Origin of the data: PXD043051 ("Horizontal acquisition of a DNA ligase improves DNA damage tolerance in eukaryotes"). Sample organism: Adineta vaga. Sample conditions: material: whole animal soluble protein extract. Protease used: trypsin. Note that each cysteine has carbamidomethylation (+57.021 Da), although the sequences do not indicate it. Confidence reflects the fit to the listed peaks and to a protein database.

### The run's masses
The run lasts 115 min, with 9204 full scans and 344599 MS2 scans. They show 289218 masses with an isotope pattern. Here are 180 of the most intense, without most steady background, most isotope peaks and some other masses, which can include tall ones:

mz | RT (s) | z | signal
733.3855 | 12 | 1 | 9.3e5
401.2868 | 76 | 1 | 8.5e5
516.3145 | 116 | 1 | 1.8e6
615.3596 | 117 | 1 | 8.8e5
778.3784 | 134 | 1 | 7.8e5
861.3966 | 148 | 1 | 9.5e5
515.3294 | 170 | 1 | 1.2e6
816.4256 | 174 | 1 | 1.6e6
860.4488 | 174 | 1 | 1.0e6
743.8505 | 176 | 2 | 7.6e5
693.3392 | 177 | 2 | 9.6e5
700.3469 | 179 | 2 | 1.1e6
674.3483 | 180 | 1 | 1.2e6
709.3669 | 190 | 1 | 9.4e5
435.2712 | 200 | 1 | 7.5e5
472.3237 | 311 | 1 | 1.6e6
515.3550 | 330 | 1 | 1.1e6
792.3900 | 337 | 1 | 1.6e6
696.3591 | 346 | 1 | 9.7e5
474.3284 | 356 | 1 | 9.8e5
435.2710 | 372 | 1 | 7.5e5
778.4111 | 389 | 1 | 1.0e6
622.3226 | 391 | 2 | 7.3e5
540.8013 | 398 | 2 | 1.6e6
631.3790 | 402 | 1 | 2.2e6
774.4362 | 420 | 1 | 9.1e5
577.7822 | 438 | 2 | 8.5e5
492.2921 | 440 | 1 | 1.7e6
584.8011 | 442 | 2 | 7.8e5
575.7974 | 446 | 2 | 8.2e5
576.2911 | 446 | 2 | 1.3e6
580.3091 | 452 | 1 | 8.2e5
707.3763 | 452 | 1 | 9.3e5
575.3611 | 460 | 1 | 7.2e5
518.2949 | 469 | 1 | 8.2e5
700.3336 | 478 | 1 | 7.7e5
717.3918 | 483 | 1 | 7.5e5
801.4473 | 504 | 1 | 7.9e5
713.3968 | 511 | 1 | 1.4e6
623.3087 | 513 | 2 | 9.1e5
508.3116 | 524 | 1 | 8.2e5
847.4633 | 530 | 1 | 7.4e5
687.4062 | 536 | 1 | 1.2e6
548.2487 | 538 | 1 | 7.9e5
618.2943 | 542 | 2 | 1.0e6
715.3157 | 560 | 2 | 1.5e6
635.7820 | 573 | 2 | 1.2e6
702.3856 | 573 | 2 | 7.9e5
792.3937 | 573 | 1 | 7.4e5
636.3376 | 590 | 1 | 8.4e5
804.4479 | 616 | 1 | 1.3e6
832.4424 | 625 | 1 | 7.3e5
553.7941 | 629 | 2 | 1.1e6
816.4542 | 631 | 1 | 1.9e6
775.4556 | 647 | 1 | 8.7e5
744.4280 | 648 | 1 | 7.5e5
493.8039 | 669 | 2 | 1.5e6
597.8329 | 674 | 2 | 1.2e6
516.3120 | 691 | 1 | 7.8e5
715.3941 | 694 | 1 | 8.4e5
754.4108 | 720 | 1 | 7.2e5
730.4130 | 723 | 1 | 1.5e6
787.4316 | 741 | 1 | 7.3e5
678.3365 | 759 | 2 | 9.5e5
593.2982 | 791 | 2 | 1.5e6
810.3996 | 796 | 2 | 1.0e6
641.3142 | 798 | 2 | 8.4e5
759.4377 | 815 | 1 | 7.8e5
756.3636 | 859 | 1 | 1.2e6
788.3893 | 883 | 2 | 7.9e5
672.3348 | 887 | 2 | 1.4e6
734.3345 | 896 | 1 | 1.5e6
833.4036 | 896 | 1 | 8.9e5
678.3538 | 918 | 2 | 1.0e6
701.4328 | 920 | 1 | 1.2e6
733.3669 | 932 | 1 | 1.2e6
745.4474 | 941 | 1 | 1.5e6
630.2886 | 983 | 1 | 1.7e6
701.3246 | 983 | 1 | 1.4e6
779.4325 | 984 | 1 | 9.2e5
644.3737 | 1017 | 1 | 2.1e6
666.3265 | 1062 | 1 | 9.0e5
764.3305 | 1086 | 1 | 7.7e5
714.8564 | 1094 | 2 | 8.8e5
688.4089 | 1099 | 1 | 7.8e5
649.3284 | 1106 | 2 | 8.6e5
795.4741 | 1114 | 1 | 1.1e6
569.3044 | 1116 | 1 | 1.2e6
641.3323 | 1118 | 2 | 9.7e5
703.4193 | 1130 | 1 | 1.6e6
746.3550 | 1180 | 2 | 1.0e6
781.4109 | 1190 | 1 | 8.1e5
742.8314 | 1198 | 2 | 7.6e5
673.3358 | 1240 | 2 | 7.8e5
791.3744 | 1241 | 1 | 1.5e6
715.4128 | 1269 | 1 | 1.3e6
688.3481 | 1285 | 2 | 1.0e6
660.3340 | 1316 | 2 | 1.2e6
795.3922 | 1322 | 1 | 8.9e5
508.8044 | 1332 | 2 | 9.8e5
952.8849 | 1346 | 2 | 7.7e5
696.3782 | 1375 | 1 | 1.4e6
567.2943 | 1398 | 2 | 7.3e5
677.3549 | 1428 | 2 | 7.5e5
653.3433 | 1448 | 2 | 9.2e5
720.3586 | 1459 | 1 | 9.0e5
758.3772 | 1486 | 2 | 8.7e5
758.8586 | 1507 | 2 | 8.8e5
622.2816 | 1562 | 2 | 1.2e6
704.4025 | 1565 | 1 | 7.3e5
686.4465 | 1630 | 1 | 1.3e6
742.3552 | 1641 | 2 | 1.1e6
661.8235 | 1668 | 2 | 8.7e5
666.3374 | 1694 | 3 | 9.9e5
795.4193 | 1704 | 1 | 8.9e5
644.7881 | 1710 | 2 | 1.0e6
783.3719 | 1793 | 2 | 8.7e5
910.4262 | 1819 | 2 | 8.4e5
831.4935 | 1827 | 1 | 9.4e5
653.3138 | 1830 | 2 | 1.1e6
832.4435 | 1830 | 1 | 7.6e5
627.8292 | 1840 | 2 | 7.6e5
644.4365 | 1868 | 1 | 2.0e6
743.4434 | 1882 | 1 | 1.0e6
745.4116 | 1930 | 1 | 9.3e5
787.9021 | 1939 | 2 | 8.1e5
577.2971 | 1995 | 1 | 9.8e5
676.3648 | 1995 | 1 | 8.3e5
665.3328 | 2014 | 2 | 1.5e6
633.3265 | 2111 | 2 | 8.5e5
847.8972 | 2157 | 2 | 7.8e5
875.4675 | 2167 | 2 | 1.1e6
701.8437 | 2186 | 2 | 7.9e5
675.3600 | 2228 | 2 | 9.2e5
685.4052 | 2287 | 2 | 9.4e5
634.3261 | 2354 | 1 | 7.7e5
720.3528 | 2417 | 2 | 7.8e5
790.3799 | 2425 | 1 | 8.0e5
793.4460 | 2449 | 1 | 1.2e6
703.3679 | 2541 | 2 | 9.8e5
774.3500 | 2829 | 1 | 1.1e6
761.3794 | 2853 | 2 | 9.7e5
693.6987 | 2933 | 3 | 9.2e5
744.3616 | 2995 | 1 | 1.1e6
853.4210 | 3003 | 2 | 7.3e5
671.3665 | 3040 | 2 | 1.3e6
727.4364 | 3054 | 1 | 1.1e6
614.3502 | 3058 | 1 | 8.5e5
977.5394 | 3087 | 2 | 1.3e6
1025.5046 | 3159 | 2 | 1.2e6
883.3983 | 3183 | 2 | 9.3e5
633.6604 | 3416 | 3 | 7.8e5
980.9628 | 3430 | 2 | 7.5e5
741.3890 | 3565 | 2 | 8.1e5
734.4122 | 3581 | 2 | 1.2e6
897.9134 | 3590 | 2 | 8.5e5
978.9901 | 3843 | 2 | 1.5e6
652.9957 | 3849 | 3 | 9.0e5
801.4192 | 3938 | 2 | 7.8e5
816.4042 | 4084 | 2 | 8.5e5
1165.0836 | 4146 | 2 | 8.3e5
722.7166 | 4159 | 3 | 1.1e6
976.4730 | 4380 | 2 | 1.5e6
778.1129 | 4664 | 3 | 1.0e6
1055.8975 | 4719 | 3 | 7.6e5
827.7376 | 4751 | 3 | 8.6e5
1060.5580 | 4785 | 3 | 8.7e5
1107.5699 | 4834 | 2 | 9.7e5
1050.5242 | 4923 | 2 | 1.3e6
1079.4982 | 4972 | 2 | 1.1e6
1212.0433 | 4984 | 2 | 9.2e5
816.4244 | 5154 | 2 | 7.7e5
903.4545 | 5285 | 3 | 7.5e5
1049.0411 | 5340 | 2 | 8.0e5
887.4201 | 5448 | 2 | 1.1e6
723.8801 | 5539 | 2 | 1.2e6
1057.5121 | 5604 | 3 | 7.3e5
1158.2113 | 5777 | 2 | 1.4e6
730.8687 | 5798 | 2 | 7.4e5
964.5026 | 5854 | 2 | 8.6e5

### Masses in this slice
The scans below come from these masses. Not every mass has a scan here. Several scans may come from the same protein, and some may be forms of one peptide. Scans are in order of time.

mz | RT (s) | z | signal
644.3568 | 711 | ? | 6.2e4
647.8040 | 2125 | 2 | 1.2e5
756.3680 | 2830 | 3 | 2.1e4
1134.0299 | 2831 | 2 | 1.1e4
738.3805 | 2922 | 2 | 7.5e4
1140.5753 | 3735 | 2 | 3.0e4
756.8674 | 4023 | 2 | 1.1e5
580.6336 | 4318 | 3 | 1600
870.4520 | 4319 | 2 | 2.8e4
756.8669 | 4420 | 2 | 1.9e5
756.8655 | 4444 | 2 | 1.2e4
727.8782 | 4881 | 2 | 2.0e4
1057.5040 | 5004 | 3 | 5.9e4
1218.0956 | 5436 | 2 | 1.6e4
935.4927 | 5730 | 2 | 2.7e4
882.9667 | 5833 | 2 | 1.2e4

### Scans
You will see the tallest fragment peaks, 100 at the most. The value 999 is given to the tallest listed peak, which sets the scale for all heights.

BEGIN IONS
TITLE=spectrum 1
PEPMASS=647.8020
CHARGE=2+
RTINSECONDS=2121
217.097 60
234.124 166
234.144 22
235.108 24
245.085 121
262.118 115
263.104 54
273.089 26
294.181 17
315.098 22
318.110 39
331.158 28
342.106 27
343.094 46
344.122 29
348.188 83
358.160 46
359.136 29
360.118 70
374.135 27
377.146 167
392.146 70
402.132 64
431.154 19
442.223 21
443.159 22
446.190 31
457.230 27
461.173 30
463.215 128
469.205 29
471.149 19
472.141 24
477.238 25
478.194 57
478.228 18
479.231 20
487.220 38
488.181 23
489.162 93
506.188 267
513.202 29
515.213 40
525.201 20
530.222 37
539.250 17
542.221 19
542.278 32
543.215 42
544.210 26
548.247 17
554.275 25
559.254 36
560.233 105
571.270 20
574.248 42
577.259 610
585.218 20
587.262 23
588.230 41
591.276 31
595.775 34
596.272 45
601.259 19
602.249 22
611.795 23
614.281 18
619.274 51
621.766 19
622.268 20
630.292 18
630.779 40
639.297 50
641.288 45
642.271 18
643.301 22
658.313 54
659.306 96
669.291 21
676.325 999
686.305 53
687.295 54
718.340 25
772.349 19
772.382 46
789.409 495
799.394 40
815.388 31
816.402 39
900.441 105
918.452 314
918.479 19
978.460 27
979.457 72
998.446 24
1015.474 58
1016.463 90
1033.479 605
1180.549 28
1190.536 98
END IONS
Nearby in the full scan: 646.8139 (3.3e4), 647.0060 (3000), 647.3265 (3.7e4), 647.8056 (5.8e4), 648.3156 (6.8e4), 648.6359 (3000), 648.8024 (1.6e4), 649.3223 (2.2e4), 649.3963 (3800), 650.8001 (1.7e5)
Explained peaks: 234.144 y2 | 348.188 y3 | 463.215 y4 | 577.259 y5 | 676.325 y6 | 789.409 y7 | 918.452 y8 | 1033.479 y9 | 1180.549 y10 | 262.118 b2 | 377.146 b3 | 506.188 b4 | 619.274 b5 | 718.340 b6 | 331.158 y3-NH3 | 446.190 y4-NH3 | 560.233 y5-NH3 | 658.313 y6-H2O | 659.306 y6-NH3 | 772.382 y7-NH3 | 900.441 y8-H2O | 1015.474 y9-H2O | 359.136 b3-H2O | 360.118 b3-NH3 | 488.181 b4-H2O | 489.162 b4-NH3 | 601.259 b5-H2O | 602.249 b5-NH3 | 234.124 a2 | 478.194 a4 | 591.276 a5 | 235.108 internal-FD-CO | 263.104 internal-FD | 344.122 internal-NDN | 358.160 internal-DEI | 374.135 internal-FDE-H2O | 392.146 internal-FDE | 431.154 internal-NDNS | 457.230 internal-DEIV
Candidates, best first:
1. NFDEIVNDNSK (firm)
Protein: Protein disulfide-isomerase (IZO911_LOCUS15655, A0A818YGB7, Adineta steineri)

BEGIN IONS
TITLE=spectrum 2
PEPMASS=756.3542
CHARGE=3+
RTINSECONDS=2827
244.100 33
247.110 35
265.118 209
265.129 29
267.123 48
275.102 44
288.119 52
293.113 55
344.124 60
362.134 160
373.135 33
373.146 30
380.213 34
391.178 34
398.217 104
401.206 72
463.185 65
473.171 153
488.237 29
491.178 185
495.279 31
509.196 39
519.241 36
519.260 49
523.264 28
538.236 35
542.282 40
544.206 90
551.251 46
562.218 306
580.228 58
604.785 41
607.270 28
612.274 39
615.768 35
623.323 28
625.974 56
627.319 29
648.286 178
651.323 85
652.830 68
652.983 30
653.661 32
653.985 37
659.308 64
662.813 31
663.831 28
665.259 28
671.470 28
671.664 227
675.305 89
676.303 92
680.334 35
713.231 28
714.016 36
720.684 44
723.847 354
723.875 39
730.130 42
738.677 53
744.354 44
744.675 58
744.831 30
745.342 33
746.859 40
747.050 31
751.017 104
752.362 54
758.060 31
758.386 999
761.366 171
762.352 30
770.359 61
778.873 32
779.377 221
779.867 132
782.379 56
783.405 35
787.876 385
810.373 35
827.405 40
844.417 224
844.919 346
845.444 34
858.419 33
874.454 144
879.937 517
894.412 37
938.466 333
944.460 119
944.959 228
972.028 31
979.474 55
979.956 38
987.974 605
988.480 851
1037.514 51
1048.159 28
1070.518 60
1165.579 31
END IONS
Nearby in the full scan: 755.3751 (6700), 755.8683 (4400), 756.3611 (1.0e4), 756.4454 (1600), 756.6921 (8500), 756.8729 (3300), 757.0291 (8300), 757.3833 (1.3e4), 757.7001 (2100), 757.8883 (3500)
Explained peaks: 391.178 y3 | 519.241 y4 | 648.286 y5 | 761.366 y6 | 874.454 y7 | 1037.514 y8 | 519.260 y8++ | 1165.579 y10 | 723.847 y13++ | 787.876 y14++ | 844.417 y15++ | 879.937 y16++ | 944.460 y17++ | 987.974 y18++ | 293.113 b2 | 580.228 b5 | 615.768 b12++ | 778.873 y14-H2O++ | 275.102 b2-H2O | 362.134 b3-H2O | 491.178 b4-H2O | 562.218 b5-H2O | 675.305 b6-H2O | 745.342 b14-NH3++ | 265.118 a2 | 288.119 internal-SEA | 373.135 internal-EQD | 401.206 internal-SEAL | 844.919 y15++ isotope | 944.959 y17++ isotope | 988.480 y18++ isotope
Candidates, best first:
1. EYSEALQAGH(ox)GAYLLEQDEK (fair)
Protein: Uncharacterized protein (OKA104_LOCUS15012, A0A818XMY5, Adineta steineri), if the peptide is right

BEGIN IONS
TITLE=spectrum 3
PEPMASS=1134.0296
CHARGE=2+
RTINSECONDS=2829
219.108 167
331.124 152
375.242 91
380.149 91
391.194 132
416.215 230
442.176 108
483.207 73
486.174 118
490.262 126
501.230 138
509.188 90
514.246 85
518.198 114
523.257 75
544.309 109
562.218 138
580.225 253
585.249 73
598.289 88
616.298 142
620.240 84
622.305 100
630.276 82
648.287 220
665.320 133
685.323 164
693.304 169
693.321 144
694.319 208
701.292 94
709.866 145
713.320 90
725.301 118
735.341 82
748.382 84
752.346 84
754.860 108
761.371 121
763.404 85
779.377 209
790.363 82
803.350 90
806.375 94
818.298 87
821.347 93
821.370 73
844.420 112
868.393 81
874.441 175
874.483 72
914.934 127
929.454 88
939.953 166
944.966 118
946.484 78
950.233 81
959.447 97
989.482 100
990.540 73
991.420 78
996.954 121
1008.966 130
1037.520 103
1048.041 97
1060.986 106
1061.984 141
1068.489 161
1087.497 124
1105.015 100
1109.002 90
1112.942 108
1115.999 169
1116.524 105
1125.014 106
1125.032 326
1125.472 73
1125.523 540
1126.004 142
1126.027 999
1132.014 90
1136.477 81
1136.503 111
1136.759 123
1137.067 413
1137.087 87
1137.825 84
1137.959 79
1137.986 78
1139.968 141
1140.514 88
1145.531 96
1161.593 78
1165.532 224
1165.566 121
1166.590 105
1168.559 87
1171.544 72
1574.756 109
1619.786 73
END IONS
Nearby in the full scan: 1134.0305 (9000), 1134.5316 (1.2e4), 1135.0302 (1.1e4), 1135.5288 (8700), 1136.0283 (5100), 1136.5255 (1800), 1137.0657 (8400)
Explained peaks: 648.287 y5 | 761.371 y6 | 874.441 y7 | 1037.520 y8 | 1165.566 y10 | 1574.756 y14 | 844.420 y15++ | 380.149 b3 | 509.188 b4 | 580.225 b5 | 693.304 b6 | 821.370 b7 | 1619.786 b15 | 1060.986 b19++ | 501.230 y4-H2O | 630.276 y5-H2O | 779.377 y14-NH3++ | 562.218 b5-H2O | 803.350 b7-H2O | 665.320 a6 | 1125.014 prec-H2O++ | 1125.523 prec-NH3++ | 1126.027 prec-NH3++ isotope
Candidates, best first:
1. EYSEALQAGH(ox)GAYLLEQDEK (fair)
Protein: Uncharacterized protein (OKA104_LOCUS15012, A0A818XMY5, Adineta steineri), if the peptide is right

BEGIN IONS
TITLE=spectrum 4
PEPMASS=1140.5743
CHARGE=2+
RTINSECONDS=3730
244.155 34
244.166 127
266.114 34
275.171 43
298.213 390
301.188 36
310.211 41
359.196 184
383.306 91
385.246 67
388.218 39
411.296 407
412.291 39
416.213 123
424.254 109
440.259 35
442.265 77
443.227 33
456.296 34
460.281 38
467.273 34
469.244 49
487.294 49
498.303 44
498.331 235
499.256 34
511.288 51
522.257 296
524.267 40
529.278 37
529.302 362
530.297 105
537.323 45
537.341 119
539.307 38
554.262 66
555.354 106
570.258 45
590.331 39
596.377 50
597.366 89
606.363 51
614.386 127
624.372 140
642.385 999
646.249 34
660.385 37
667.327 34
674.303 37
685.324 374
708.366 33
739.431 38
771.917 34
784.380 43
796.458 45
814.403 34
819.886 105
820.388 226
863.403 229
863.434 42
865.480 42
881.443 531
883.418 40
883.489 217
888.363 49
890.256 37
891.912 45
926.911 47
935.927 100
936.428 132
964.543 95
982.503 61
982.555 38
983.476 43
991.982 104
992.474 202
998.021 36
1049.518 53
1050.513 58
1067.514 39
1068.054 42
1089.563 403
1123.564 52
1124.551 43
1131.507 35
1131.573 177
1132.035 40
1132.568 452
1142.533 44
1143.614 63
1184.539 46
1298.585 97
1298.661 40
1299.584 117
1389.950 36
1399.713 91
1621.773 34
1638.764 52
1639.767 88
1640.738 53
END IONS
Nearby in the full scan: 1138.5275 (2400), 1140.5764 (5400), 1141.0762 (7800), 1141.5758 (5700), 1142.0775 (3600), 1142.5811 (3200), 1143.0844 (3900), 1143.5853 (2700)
Explained peaks: 244.166 y2 | 359.196 y3 | 522.257 y4 | 685.324 y5 | 784.380 y6 | 881.443 y7 | 982.503 y8 | 1184.539 y10 | 1298.585 y11 | 1638.764 y15 | 819.886 y15++ | 863.403 y16++ | 891.912 y17++ | 991.982 y19++ | 298.213 b3 | 411.296 b4 | 498.331 b5 | 555.354 b6 | 642.385 b7 | 739.431 b8 | 796.458 b9 | 883.489 b10 | 982.555 b11 | 1298.661 b14 | 1399.713 b15 | 863.434 y7-H2O | 926.911 y18-NH3++ | 983.476 y19-NH3++ | 537.341 b6-H2O | 624.372 b7-H2O | 865.480 b10-H2O | 964.543 b11-H2O | 614.386 a7 | 1131.573 prec-H2O++ | 1299.584 y11 isotope | 1639.767 y15 isotope
Candidates, best first:
1. AIIISGSPGSVNDSTPVYYDPK (fair)

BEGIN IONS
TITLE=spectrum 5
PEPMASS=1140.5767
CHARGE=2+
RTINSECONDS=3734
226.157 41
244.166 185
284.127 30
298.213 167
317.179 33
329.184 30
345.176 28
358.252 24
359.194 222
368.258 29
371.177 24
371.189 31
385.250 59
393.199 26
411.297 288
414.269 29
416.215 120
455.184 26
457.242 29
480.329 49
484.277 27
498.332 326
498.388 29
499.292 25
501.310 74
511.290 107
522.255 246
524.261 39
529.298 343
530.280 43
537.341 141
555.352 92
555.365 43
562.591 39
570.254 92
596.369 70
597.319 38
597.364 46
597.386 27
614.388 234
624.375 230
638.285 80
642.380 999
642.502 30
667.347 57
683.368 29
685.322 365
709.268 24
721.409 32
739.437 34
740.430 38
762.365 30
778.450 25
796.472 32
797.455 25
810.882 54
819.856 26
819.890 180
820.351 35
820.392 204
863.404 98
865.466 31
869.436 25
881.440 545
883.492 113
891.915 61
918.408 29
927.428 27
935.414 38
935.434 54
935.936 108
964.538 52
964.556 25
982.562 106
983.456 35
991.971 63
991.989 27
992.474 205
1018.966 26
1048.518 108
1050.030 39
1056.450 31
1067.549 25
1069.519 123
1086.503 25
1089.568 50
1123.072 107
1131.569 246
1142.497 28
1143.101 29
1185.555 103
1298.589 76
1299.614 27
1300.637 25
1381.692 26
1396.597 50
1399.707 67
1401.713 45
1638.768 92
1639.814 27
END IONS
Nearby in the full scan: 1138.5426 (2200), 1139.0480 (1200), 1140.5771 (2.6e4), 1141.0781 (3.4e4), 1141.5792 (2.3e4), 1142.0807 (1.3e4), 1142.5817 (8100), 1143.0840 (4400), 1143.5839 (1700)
Explained peaks: 244.166 y2 | 359.194 y3 | 522.255 y4 | 685.322 y5 | 881.440 y7 | 1069.519 y9 | 1298.589 y11 | 1638.768 y15 | 819.890 y15++ | 863.404 y16++ | 891.915 y17++ | 935.434 y18++ | 991.971 y19++ | 1048.518 y20++ | 298.213 b3 | 411.297 b4 | 498.332 b5 | 555.352 b6 | 642.380 b7 | 739.437 b8 | 883.492 b10 | 982.562 b11 | 1399.707 b15 | 226.157 y2-H2O | 762.365 y14-H2O++ | 810.882 y15-H2O++ | 983.456 y19-NH3++ | 537.341 b6-H2O | 624.375 b7-H2O | 778.450 b9-H2O | 964.538 b11-H2O | 1381.692 b15-H2O | 614.388 a7 | 1131.569 prec-H2O++ | 345.176 internal-ISGS | 570.254 internal-PGSVND | 638.285 internal-PVYYD | 820.392 y15++ isotope | 935.936 y18++ isotope
Candidates, best first:
1. AIIISGSPGSVNDSTPVYYDPK (fair)

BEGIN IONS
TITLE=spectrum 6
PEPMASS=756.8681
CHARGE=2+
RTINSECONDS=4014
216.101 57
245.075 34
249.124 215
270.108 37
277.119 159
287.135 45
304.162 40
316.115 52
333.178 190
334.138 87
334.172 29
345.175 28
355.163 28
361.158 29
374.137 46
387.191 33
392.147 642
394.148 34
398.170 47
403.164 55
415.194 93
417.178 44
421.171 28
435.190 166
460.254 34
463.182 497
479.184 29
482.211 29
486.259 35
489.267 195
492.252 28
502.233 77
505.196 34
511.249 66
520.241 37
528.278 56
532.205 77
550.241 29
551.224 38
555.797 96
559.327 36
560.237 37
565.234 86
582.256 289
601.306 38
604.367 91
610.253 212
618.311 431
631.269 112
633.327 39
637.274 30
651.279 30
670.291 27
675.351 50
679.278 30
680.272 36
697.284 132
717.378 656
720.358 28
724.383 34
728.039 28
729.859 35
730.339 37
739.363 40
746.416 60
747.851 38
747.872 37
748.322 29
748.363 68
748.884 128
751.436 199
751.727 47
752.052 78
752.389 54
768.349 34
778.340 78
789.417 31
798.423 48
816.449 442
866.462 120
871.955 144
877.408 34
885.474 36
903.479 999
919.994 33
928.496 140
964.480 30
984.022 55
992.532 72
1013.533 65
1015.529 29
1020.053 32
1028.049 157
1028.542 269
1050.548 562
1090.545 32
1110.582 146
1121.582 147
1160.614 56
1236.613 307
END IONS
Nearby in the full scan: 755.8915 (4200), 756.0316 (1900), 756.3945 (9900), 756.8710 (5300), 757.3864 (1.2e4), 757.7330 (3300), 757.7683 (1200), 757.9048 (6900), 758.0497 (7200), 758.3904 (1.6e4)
Explained peaks: no ion series assigned
Candidates, best first: unidentified

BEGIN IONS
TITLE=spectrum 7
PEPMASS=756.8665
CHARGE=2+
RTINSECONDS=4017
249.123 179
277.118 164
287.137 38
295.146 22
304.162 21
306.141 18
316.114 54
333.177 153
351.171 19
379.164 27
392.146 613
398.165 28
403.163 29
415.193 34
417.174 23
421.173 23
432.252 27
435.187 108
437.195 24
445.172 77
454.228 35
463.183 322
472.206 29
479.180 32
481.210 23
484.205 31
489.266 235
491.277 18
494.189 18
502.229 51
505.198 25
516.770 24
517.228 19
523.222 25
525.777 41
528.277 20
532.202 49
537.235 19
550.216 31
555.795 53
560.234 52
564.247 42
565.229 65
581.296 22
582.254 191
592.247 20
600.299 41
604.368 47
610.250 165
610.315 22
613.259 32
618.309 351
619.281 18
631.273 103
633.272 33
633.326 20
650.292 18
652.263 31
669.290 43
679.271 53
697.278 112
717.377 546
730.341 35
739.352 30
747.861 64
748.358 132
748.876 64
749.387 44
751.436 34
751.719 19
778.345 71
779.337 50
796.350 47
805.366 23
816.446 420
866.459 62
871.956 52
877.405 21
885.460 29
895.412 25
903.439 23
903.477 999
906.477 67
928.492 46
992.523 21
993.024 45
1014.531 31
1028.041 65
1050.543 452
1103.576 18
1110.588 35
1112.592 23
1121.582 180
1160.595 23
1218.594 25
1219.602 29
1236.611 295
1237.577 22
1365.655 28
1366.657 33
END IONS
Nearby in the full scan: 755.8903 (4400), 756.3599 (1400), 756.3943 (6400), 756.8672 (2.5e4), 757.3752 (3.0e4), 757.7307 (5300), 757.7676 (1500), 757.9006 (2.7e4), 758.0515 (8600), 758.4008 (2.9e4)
Explained peaks: no ion series assigned
Candidates, best first: unassigned

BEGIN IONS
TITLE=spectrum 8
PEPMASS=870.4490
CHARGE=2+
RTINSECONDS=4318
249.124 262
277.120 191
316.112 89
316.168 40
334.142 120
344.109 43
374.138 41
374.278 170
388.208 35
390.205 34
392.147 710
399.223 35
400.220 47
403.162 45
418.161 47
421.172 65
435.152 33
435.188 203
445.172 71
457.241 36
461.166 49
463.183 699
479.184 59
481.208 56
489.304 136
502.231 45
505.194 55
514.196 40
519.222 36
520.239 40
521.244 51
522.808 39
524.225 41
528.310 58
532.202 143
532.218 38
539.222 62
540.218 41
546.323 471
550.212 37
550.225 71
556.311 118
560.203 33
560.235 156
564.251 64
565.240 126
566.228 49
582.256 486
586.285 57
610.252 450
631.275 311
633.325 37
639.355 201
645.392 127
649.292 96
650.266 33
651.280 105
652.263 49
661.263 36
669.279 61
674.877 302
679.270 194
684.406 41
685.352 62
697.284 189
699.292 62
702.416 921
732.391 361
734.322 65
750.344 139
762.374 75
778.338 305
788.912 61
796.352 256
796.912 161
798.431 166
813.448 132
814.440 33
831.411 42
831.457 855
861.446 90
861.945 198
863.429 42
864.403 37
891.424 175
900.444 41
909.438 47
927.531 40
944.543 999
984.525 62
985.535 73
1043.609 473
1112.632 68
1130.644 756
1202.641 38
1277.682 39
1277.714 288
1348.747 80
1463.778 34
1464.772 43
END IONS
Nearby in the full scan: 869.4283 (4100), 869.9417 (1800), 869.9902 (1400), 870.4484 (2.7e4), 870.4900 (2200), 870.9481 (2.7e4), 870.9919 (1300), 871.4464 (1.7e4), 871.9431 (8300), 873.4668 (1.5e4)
Explained peaks: 944.543 y9 | 1043.609 y10 | 1130.644 y11 | 1277.714 y12 | 639.355 y12++ | 1348.747 y13 | 674.877 y13++ | 1463.778 y14 | 732.391 y14++ | 796.912 y15++ | 277.120 b2 | 392.147 b3 | 463.183 b4 | 610.252 b5 | 697.284 b6 | 796.352 b7 | 1112.632 y11-H2O | 374.138 b3-H2O | 445.172 b4-H2O | 679.270 b6-H2O | 778.338 b7-H2O | 249.124 a2 | 435.188 a4 | 582.256 a5 | 861.446 prec-H2O++ | 316.112 internal-EDA | 334.142 internal-DAF | 400.220 internal-VGDK | 421.172 internal-DAFS | 1464.772 y14 isotope
Candidates, best first:
1. FEDAFSVVEGVGDKIK (good)
Protein: Protein disulfide-isomerase (IZO911_LOCUS15655, A0A818YGB7, Adineta steineri)

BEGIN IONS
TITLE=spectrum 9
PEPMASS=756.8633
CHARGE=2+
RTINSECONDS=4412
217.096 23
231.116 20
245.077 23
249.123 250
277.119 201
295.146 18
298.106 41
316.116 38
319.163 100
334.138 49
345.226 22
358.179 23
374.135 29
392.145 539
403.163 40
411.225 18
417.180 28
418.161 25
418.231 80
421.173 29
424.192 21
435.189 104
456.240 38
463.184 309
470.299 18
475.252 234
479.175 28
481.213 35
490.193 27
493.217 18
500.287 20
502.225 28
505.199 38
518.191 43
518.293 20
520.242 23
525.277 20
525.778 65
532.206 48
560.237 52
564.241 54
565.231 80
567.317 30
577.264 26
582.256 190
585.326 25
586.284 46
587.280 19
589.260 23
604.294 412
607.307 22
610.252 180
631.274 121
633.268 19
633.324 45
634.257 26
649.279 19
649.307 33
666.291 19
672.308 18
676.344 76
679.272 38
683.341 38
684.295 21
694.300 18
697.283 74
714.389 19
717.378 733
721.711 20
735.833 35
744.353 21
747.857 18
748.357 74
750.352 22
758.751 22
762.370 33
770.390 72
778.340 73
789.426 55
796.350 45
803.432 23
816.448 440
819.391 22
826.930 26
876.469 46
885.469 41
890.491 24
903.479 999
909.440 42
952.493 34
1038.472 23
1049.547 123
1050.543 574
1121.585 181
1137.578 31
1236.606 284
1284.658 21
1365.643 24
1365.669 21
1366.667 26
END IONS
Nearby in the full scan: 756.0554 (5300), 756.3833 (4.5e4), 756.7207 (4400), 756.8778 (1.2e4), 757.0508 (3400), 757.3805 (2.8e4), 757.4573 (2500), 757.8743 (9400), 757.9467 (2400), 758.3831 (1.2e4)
Explained peaks: no ion series assigned
Candidates, best first: unknown

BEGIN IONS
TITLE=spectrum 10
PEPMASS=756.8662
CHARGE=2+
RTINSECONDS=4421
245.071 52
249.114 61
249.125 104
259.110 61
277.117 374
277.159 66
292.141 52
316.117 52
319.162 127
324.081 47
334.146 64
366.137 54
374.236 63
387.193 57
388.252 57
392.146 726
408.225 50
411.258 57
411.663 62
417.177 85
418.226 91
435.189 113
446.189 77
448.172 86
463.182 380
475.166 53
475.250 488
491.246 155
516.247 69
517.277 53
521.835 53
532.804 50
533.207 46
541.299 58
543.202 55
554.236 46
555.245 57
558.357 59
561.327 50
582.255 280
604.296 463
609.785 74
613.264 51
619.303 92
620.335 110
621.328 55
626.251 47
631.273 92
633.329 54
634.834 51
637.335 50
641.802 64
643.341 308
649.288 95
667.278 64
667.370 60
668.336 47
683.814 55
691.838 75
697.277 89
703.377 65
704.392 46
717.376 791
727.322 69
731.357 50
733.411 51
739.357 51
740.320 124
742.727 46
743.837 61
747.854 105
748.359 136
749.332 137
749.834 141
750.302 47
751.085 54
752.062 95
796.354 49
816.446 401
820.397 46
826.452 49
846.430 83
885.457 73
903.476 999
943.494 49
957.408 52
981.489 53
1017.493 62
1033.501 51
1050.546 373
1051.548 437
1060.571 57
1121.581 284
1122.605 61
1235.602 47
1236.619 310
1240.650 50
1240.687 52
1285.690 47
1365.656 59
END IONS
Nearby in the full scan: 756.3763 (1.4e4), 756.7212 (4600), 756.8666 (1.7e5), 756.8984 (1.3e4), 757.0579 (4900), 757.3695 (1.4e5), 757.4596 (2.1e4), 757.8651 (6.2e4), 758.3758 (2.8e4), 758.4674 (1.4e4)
Explained peaks: no ion series assigned
Candidates, best first: no peptide assigned

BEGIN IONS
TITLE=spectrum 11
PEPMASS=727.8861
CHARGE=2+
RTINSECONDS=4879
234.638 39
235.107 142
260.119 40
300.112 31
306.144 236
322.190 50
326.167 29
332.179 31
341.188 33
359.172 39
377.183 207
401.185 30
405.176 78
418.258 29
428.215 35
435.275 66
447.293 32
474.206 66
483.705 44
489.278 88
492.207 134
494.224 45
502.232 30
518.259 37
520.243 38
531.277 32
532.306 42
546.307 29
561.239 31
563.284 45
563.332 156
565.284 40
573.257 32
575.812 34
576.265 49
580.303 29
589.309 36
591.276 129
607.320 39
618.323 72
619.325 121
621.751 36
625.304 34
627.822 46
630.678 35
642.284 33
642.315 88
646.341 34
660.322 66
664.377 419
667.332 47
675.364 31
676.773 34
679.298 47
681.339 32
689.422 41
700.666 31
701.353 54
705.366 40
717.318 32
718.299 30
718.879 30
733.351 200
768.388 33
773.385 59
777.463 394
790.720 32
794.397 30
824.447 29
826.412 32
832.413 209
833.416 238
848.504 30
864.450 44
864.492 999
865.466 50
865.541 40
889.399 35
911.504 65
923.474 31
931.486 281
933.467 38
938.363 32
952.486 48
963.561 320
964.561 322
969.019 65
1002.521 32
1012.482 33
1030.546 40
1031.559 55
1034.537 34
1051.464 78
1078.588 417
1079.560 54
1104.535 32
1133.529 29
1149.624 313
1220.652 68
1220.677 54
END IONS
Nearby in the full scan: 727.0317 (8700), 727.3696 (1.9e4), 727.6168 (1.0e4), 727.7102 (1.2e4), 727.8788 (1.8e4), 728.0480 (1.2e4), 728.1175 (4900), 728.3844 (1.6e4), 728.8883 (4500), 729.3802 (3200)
Explained peaks: 322.190 y2 | 435.275 y3 | 563.332 y4 | 664.377 y5 | 777.463 y6 | 864.492 y7 | 963.561 y8 | 1078.588 y9 | 1149.624 y10 | 1220.652 y11 | 235.107 b2 | 306.144 b3 | 377.183 b4 | 492.207 b5 | 591.276 b6 | 546.307 y4-NH3 | 531.277 y9-NH3++ | 675.364 y12-H2O++ | 359.172 b4-H2O | 773.385 b8-H2O | 563.284 a6 | 718.879 prec-H2O++ | 405.176 internal-FAAD | 964.561 y8 isotope
Candidates, best first:
1. SFAADVSITQLFR (firm)
Protein: Uncharacterized protein (OKA104_LOCUS15012, A0A818XMY5, Adineta steineri)

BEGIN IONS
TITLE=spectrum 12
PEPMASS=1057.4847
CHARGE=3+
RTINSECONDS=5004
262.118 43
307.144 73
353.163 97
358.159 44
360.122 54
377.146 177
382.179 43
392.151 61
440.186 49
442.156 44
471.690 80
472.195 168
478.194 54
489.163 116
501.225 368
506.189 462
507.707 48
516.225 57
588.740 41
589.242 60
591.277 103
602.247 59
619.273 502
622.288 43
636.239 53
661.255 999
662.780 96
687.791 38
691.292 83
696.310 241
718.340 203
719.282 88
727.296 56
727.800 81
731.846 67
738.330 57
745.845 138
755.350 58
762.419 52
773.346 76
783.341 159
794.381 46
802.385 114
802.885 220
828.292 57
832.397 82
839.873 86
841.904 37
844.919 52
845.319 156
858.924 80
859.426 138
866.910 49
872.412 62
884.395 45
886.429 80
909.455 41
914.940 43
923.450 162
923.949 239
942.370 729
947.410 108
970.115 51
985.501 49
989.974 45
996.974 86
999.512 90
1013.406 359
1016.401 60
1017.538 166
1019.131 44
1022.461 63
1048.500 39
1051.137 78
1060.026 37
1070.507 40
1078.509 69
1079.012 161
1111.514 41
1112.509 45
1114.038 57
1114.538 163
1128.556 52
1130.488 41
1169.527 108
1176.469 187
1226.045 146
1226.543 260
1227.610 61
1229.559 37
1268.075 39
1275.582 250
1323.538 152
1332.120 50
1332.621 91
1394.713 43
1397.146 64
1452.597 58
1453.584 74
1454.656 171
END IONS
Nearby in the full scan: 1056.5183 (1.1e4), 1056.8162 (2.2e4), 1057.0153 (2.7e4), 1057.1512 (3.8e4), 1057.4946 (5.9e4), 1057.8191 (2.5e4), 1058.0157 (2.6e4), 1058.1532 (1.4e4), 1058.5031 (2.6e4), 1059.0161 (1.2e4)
Against scan 1, the neutral mass is about 1875.84 Da heavier. Shared peaks include that scan's b2, b3, b4, b5 and b6.
Explained peaks: 307.144 y2 | 501.225 y4 | 661.255 y5 | 727.800 y11++ | 1112.509 y18++ | 262.118 b2 | 377.146 b3 | 506.189 b4 | 619.273 b5 | 718.340 b6 | 947.410 b8 | 696.310 b12++ | 745.845 b13++ | 802.385 b14++ | 858.924 b15++ | 923.450 b16++ | 996.974 b17++ | 1078.509 b18++ | 1114.038 b19++ | 719.282 y11-NH3++ | 1268.075 y21-NH3++ | 360.122 b3-NH3 | 489.163 b4-NH3 | 602.247 b5-NH3 | 1130.488 b10-H2O | 687.791 b12-NH3++ | 914.940 b16-NH3++ | 478.194 a4 | 591.277 a5 | 358.159 internal-DEI | 382.179 internal-FYA | 802.885 b14++ isotope | 859.426 b15++ isotope | 923.949 b16++ isotope | 1079.012 b18++ isotope
Candidates, best first:
1. NFDEIVNDNSKDVLIEFYAPWCGHCK (firm)
Protein: Protein disulfide-isomerase (IZO911_LOCUS15655, A0A818YGB7, Adineta steineri)

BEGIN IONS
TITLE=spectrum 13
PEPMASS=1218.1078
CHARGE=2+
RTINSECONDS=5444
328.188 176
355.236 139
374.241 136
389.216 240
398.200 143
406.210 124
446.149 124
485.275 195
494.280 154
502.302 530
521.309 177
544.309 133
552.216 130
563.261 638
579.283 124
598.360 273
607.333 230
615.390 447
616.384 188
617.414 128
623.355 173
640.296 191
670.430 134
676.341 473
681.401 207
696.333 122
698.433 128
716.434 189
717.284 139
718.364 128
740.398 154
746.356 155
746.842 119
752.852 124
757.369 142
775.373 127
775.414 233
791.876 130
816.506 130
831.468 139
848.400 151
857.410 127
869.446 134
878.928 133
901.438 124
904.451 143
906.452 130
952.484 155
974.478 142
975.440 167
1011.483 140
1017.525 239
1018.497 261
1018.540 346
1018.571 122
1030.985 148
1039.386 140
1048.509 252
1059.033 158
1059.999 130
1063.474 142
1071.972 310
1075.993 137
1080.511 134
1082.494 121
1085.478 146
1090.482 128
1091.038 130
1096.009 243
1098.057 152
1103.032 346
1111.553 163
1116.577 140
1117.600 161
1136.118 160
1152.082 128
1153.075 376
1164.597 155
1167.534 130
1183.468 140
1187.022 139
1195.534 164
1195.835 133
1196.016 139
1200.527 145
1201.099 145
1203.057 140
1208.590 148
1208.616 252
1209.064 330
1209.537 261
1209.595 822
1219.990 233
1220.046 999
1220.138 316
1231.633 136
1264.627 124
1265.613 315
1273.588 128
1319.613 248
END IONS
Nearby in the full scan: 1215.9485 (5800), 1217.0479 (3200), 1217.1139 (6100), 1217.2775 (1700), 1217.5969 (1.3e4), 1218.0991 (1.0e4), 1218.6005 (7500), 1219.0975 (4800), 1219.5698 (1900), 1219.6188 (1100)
Explained peaks: no ion series assigned
Candidates, best first: no peptide assigned

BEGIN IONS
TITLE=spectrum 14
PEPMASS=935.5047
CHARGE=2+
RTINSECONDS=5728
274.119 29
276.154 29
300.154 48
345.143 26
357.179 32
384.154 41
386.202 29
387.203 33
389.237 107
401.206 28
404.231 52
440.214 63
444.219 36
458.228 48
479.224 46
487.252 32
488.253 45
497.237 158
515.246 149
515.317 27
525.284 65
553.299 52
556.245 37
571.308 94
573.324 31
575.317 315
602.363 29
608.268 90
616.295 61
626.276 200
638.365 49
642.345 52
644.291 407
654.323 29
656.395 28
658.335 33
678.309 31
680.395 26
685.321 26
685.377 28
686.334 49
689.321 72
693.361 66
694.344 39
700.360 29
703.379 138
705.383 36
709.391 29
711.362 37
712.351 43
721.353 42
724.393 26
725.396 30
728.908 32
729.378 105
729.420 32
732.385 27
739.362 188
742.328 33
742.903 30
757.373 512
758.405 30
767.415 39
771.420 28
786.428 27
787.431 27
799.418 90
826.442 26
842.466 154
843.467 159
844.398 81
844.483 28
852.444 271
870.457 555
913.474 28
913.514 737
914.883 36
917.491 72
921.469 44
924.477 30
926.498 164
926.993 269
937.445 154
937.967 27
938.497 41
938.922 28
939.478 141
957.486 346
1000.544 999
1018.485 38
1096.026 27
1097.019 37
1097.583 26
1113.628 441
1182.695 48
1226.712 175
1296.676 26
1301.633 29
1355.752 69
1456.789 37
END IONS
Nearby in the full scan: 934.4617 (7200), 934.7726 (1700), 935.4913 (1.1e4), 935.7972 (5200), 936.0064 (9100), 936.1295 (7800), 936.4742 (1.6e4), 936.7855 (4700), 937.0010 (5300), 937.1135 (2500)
Explained peaks: 1000.544 y8 | 1113.628 y9 | 1226.712 y10 | 1355.752 y11 | 1456.789 y12 | 728.908 y12++ | 842.466 y15++ | 300.154 b3 | 357.179 b4 | 515.246 b6 | 644.291 b7 | 757.373 b8 | 870.457 b9 | 497.237 b6-H2O | 626.276 b7-H2O | 739.362 b8-H2O | 852.444 b9-H2O | 487.252 a6 | 616.295 a7 | 729.378 a8 | 926.498 prec-H2O++ | 926.993 prec-NH3++ | 345.143 internal-GGTE | 525.284 internal-PLQW | 638.365 internal-PLQWL
Candidates, best first:
1. ADLGGTELLTPLQWLDK (firm)
Protein: a variant or close relative of Uncharacterized protein (OKA104_LOCUS15012, A0A818XMY5, Adineta steineri)

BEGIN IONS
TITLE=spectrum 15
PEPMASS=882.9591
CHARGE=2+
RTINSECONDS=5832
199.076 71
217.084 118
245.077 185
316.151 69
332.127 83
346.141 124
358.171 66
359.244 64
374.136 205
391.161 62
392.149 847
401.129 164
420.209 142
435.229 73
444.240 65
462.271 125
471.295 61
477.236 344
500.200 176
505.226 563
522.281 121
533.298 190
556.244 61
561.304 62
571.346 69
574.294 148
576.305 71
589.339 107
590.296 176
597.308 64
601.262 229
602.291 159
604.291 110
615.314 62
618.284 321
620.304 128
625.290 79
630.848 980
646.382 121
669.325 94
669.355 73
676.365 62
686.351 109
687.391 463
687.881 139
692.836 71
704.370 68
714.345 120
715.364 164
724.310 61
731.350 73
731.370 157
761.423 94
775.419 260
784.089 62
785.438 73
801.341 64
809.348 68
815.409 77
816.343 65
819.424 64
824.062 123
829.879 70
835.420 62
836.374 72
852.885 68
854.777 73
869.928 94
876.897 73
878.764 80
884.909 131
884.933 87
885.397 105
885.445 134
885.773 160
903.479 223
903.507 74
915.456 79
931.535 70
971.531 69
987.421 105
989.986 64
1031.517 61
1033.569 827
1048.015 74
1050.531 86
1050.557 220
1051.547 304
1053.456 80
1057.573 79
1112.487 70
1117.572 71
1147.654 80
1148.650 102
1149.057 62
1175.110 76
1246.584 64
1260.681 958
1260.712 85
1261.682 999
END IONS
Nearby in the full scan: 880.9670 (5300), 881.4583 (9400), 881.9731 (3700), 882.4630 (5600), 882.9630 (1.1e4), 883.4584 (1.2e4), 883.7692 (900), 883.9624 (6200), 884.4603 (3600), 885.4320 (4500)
Explained peaks: 420.209 y4 | 533.298 y5 | 646.382 y6 | 775.419 y7 | 903.479 y8 | 1050.557 y9 | 1260.681 y11 | 630.848 y11++ | 687.391 y12++ | 245.077 b2 | 392.149 b3 | 505.226 b4 | 602.291 b5 | 715.364 b6 | 374.136 b3-H2O | 217.084 a2 | 477.236 a4 | 574.294 a5 | 471.295 internal-FLPI | 615.314 internal-PIFQE | 1261.682 y11 isotope
Candidates, best first:
1. EDFLPIFQELIESGK (firm)
Protein: N-acetyltransferase domain-containing protein (XAT740_LOCUS34437, A0A815L927, Adineta ricciae)

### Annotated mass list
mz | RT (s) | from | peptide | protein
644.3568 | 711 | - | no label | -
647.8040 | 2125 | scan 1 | NFDEIVNDNSK | Protein disulfide-isomerase (A0A818YGB7)
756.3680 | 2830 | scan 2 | EYSEALQAGH(ox)GAYLLEQDEK (uncertain) | Uncharacterized protein (A0A818XMY5), if the peptide is right
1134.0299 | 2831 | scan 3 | EYSEALQAGH(ox)GAYLLEQDEK (uncertain) | Uncharacterized protein (A0A818XMY5), if the peptide is right
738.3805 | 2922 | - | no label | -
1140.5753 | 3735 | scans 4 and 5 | AIIISGSPGSVNDSTPVYYDPK (uncertain) | -
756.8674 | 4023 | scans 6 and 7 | no label | -
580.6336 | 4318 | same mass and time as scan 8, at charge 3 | FEDAFSVVEGVGDKIK | Protein disulfide-isomerase (A0A818YGB7)
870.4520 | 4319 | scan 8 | FEDAFSVVEGVGDKIK | Protein disulfide-isomerase (A0A818YGB7)
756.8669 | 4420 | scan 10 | no label | -
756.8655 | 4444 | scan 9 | no label | -
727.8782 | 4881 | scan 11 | SFAADVSITQLFR | Uncharacterized protein (A0A818XMY5)
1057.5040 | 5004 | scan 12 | NFDEIVNDNSKDVLIEFYAPWCGHCK | Protein disulfide-isomerase (A0A818YGB7)
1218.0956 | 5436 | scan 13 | no label | -
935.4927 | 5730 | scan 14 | ADLGGTELLTPLQWLDK | a variant or close relative of Uncharacterized protein (A0A818XMY5)
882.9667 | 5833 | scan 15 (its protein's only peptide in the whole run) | EDFLPIFQELIESGK | N-acetyltransferase domain-containing protein (A0A815L927) (rests on one peptide)

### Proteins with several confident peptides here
- Scans 1, 8 and 12: 3 peptides of Protein disulfide-isomerase (IZO911_LOCUS15655, A0A818YGB7, Adineta steineri). These scans cover residues 209-224 and 372-397 of its 492 residues.
- Scans 11 and 14: 2 peptides of Uncharacterized protein (OKA104_LOCUS15012, A0A818XMY5, Adineta steineri) or of its close relatives. Scans 2 and 3 may belong here too.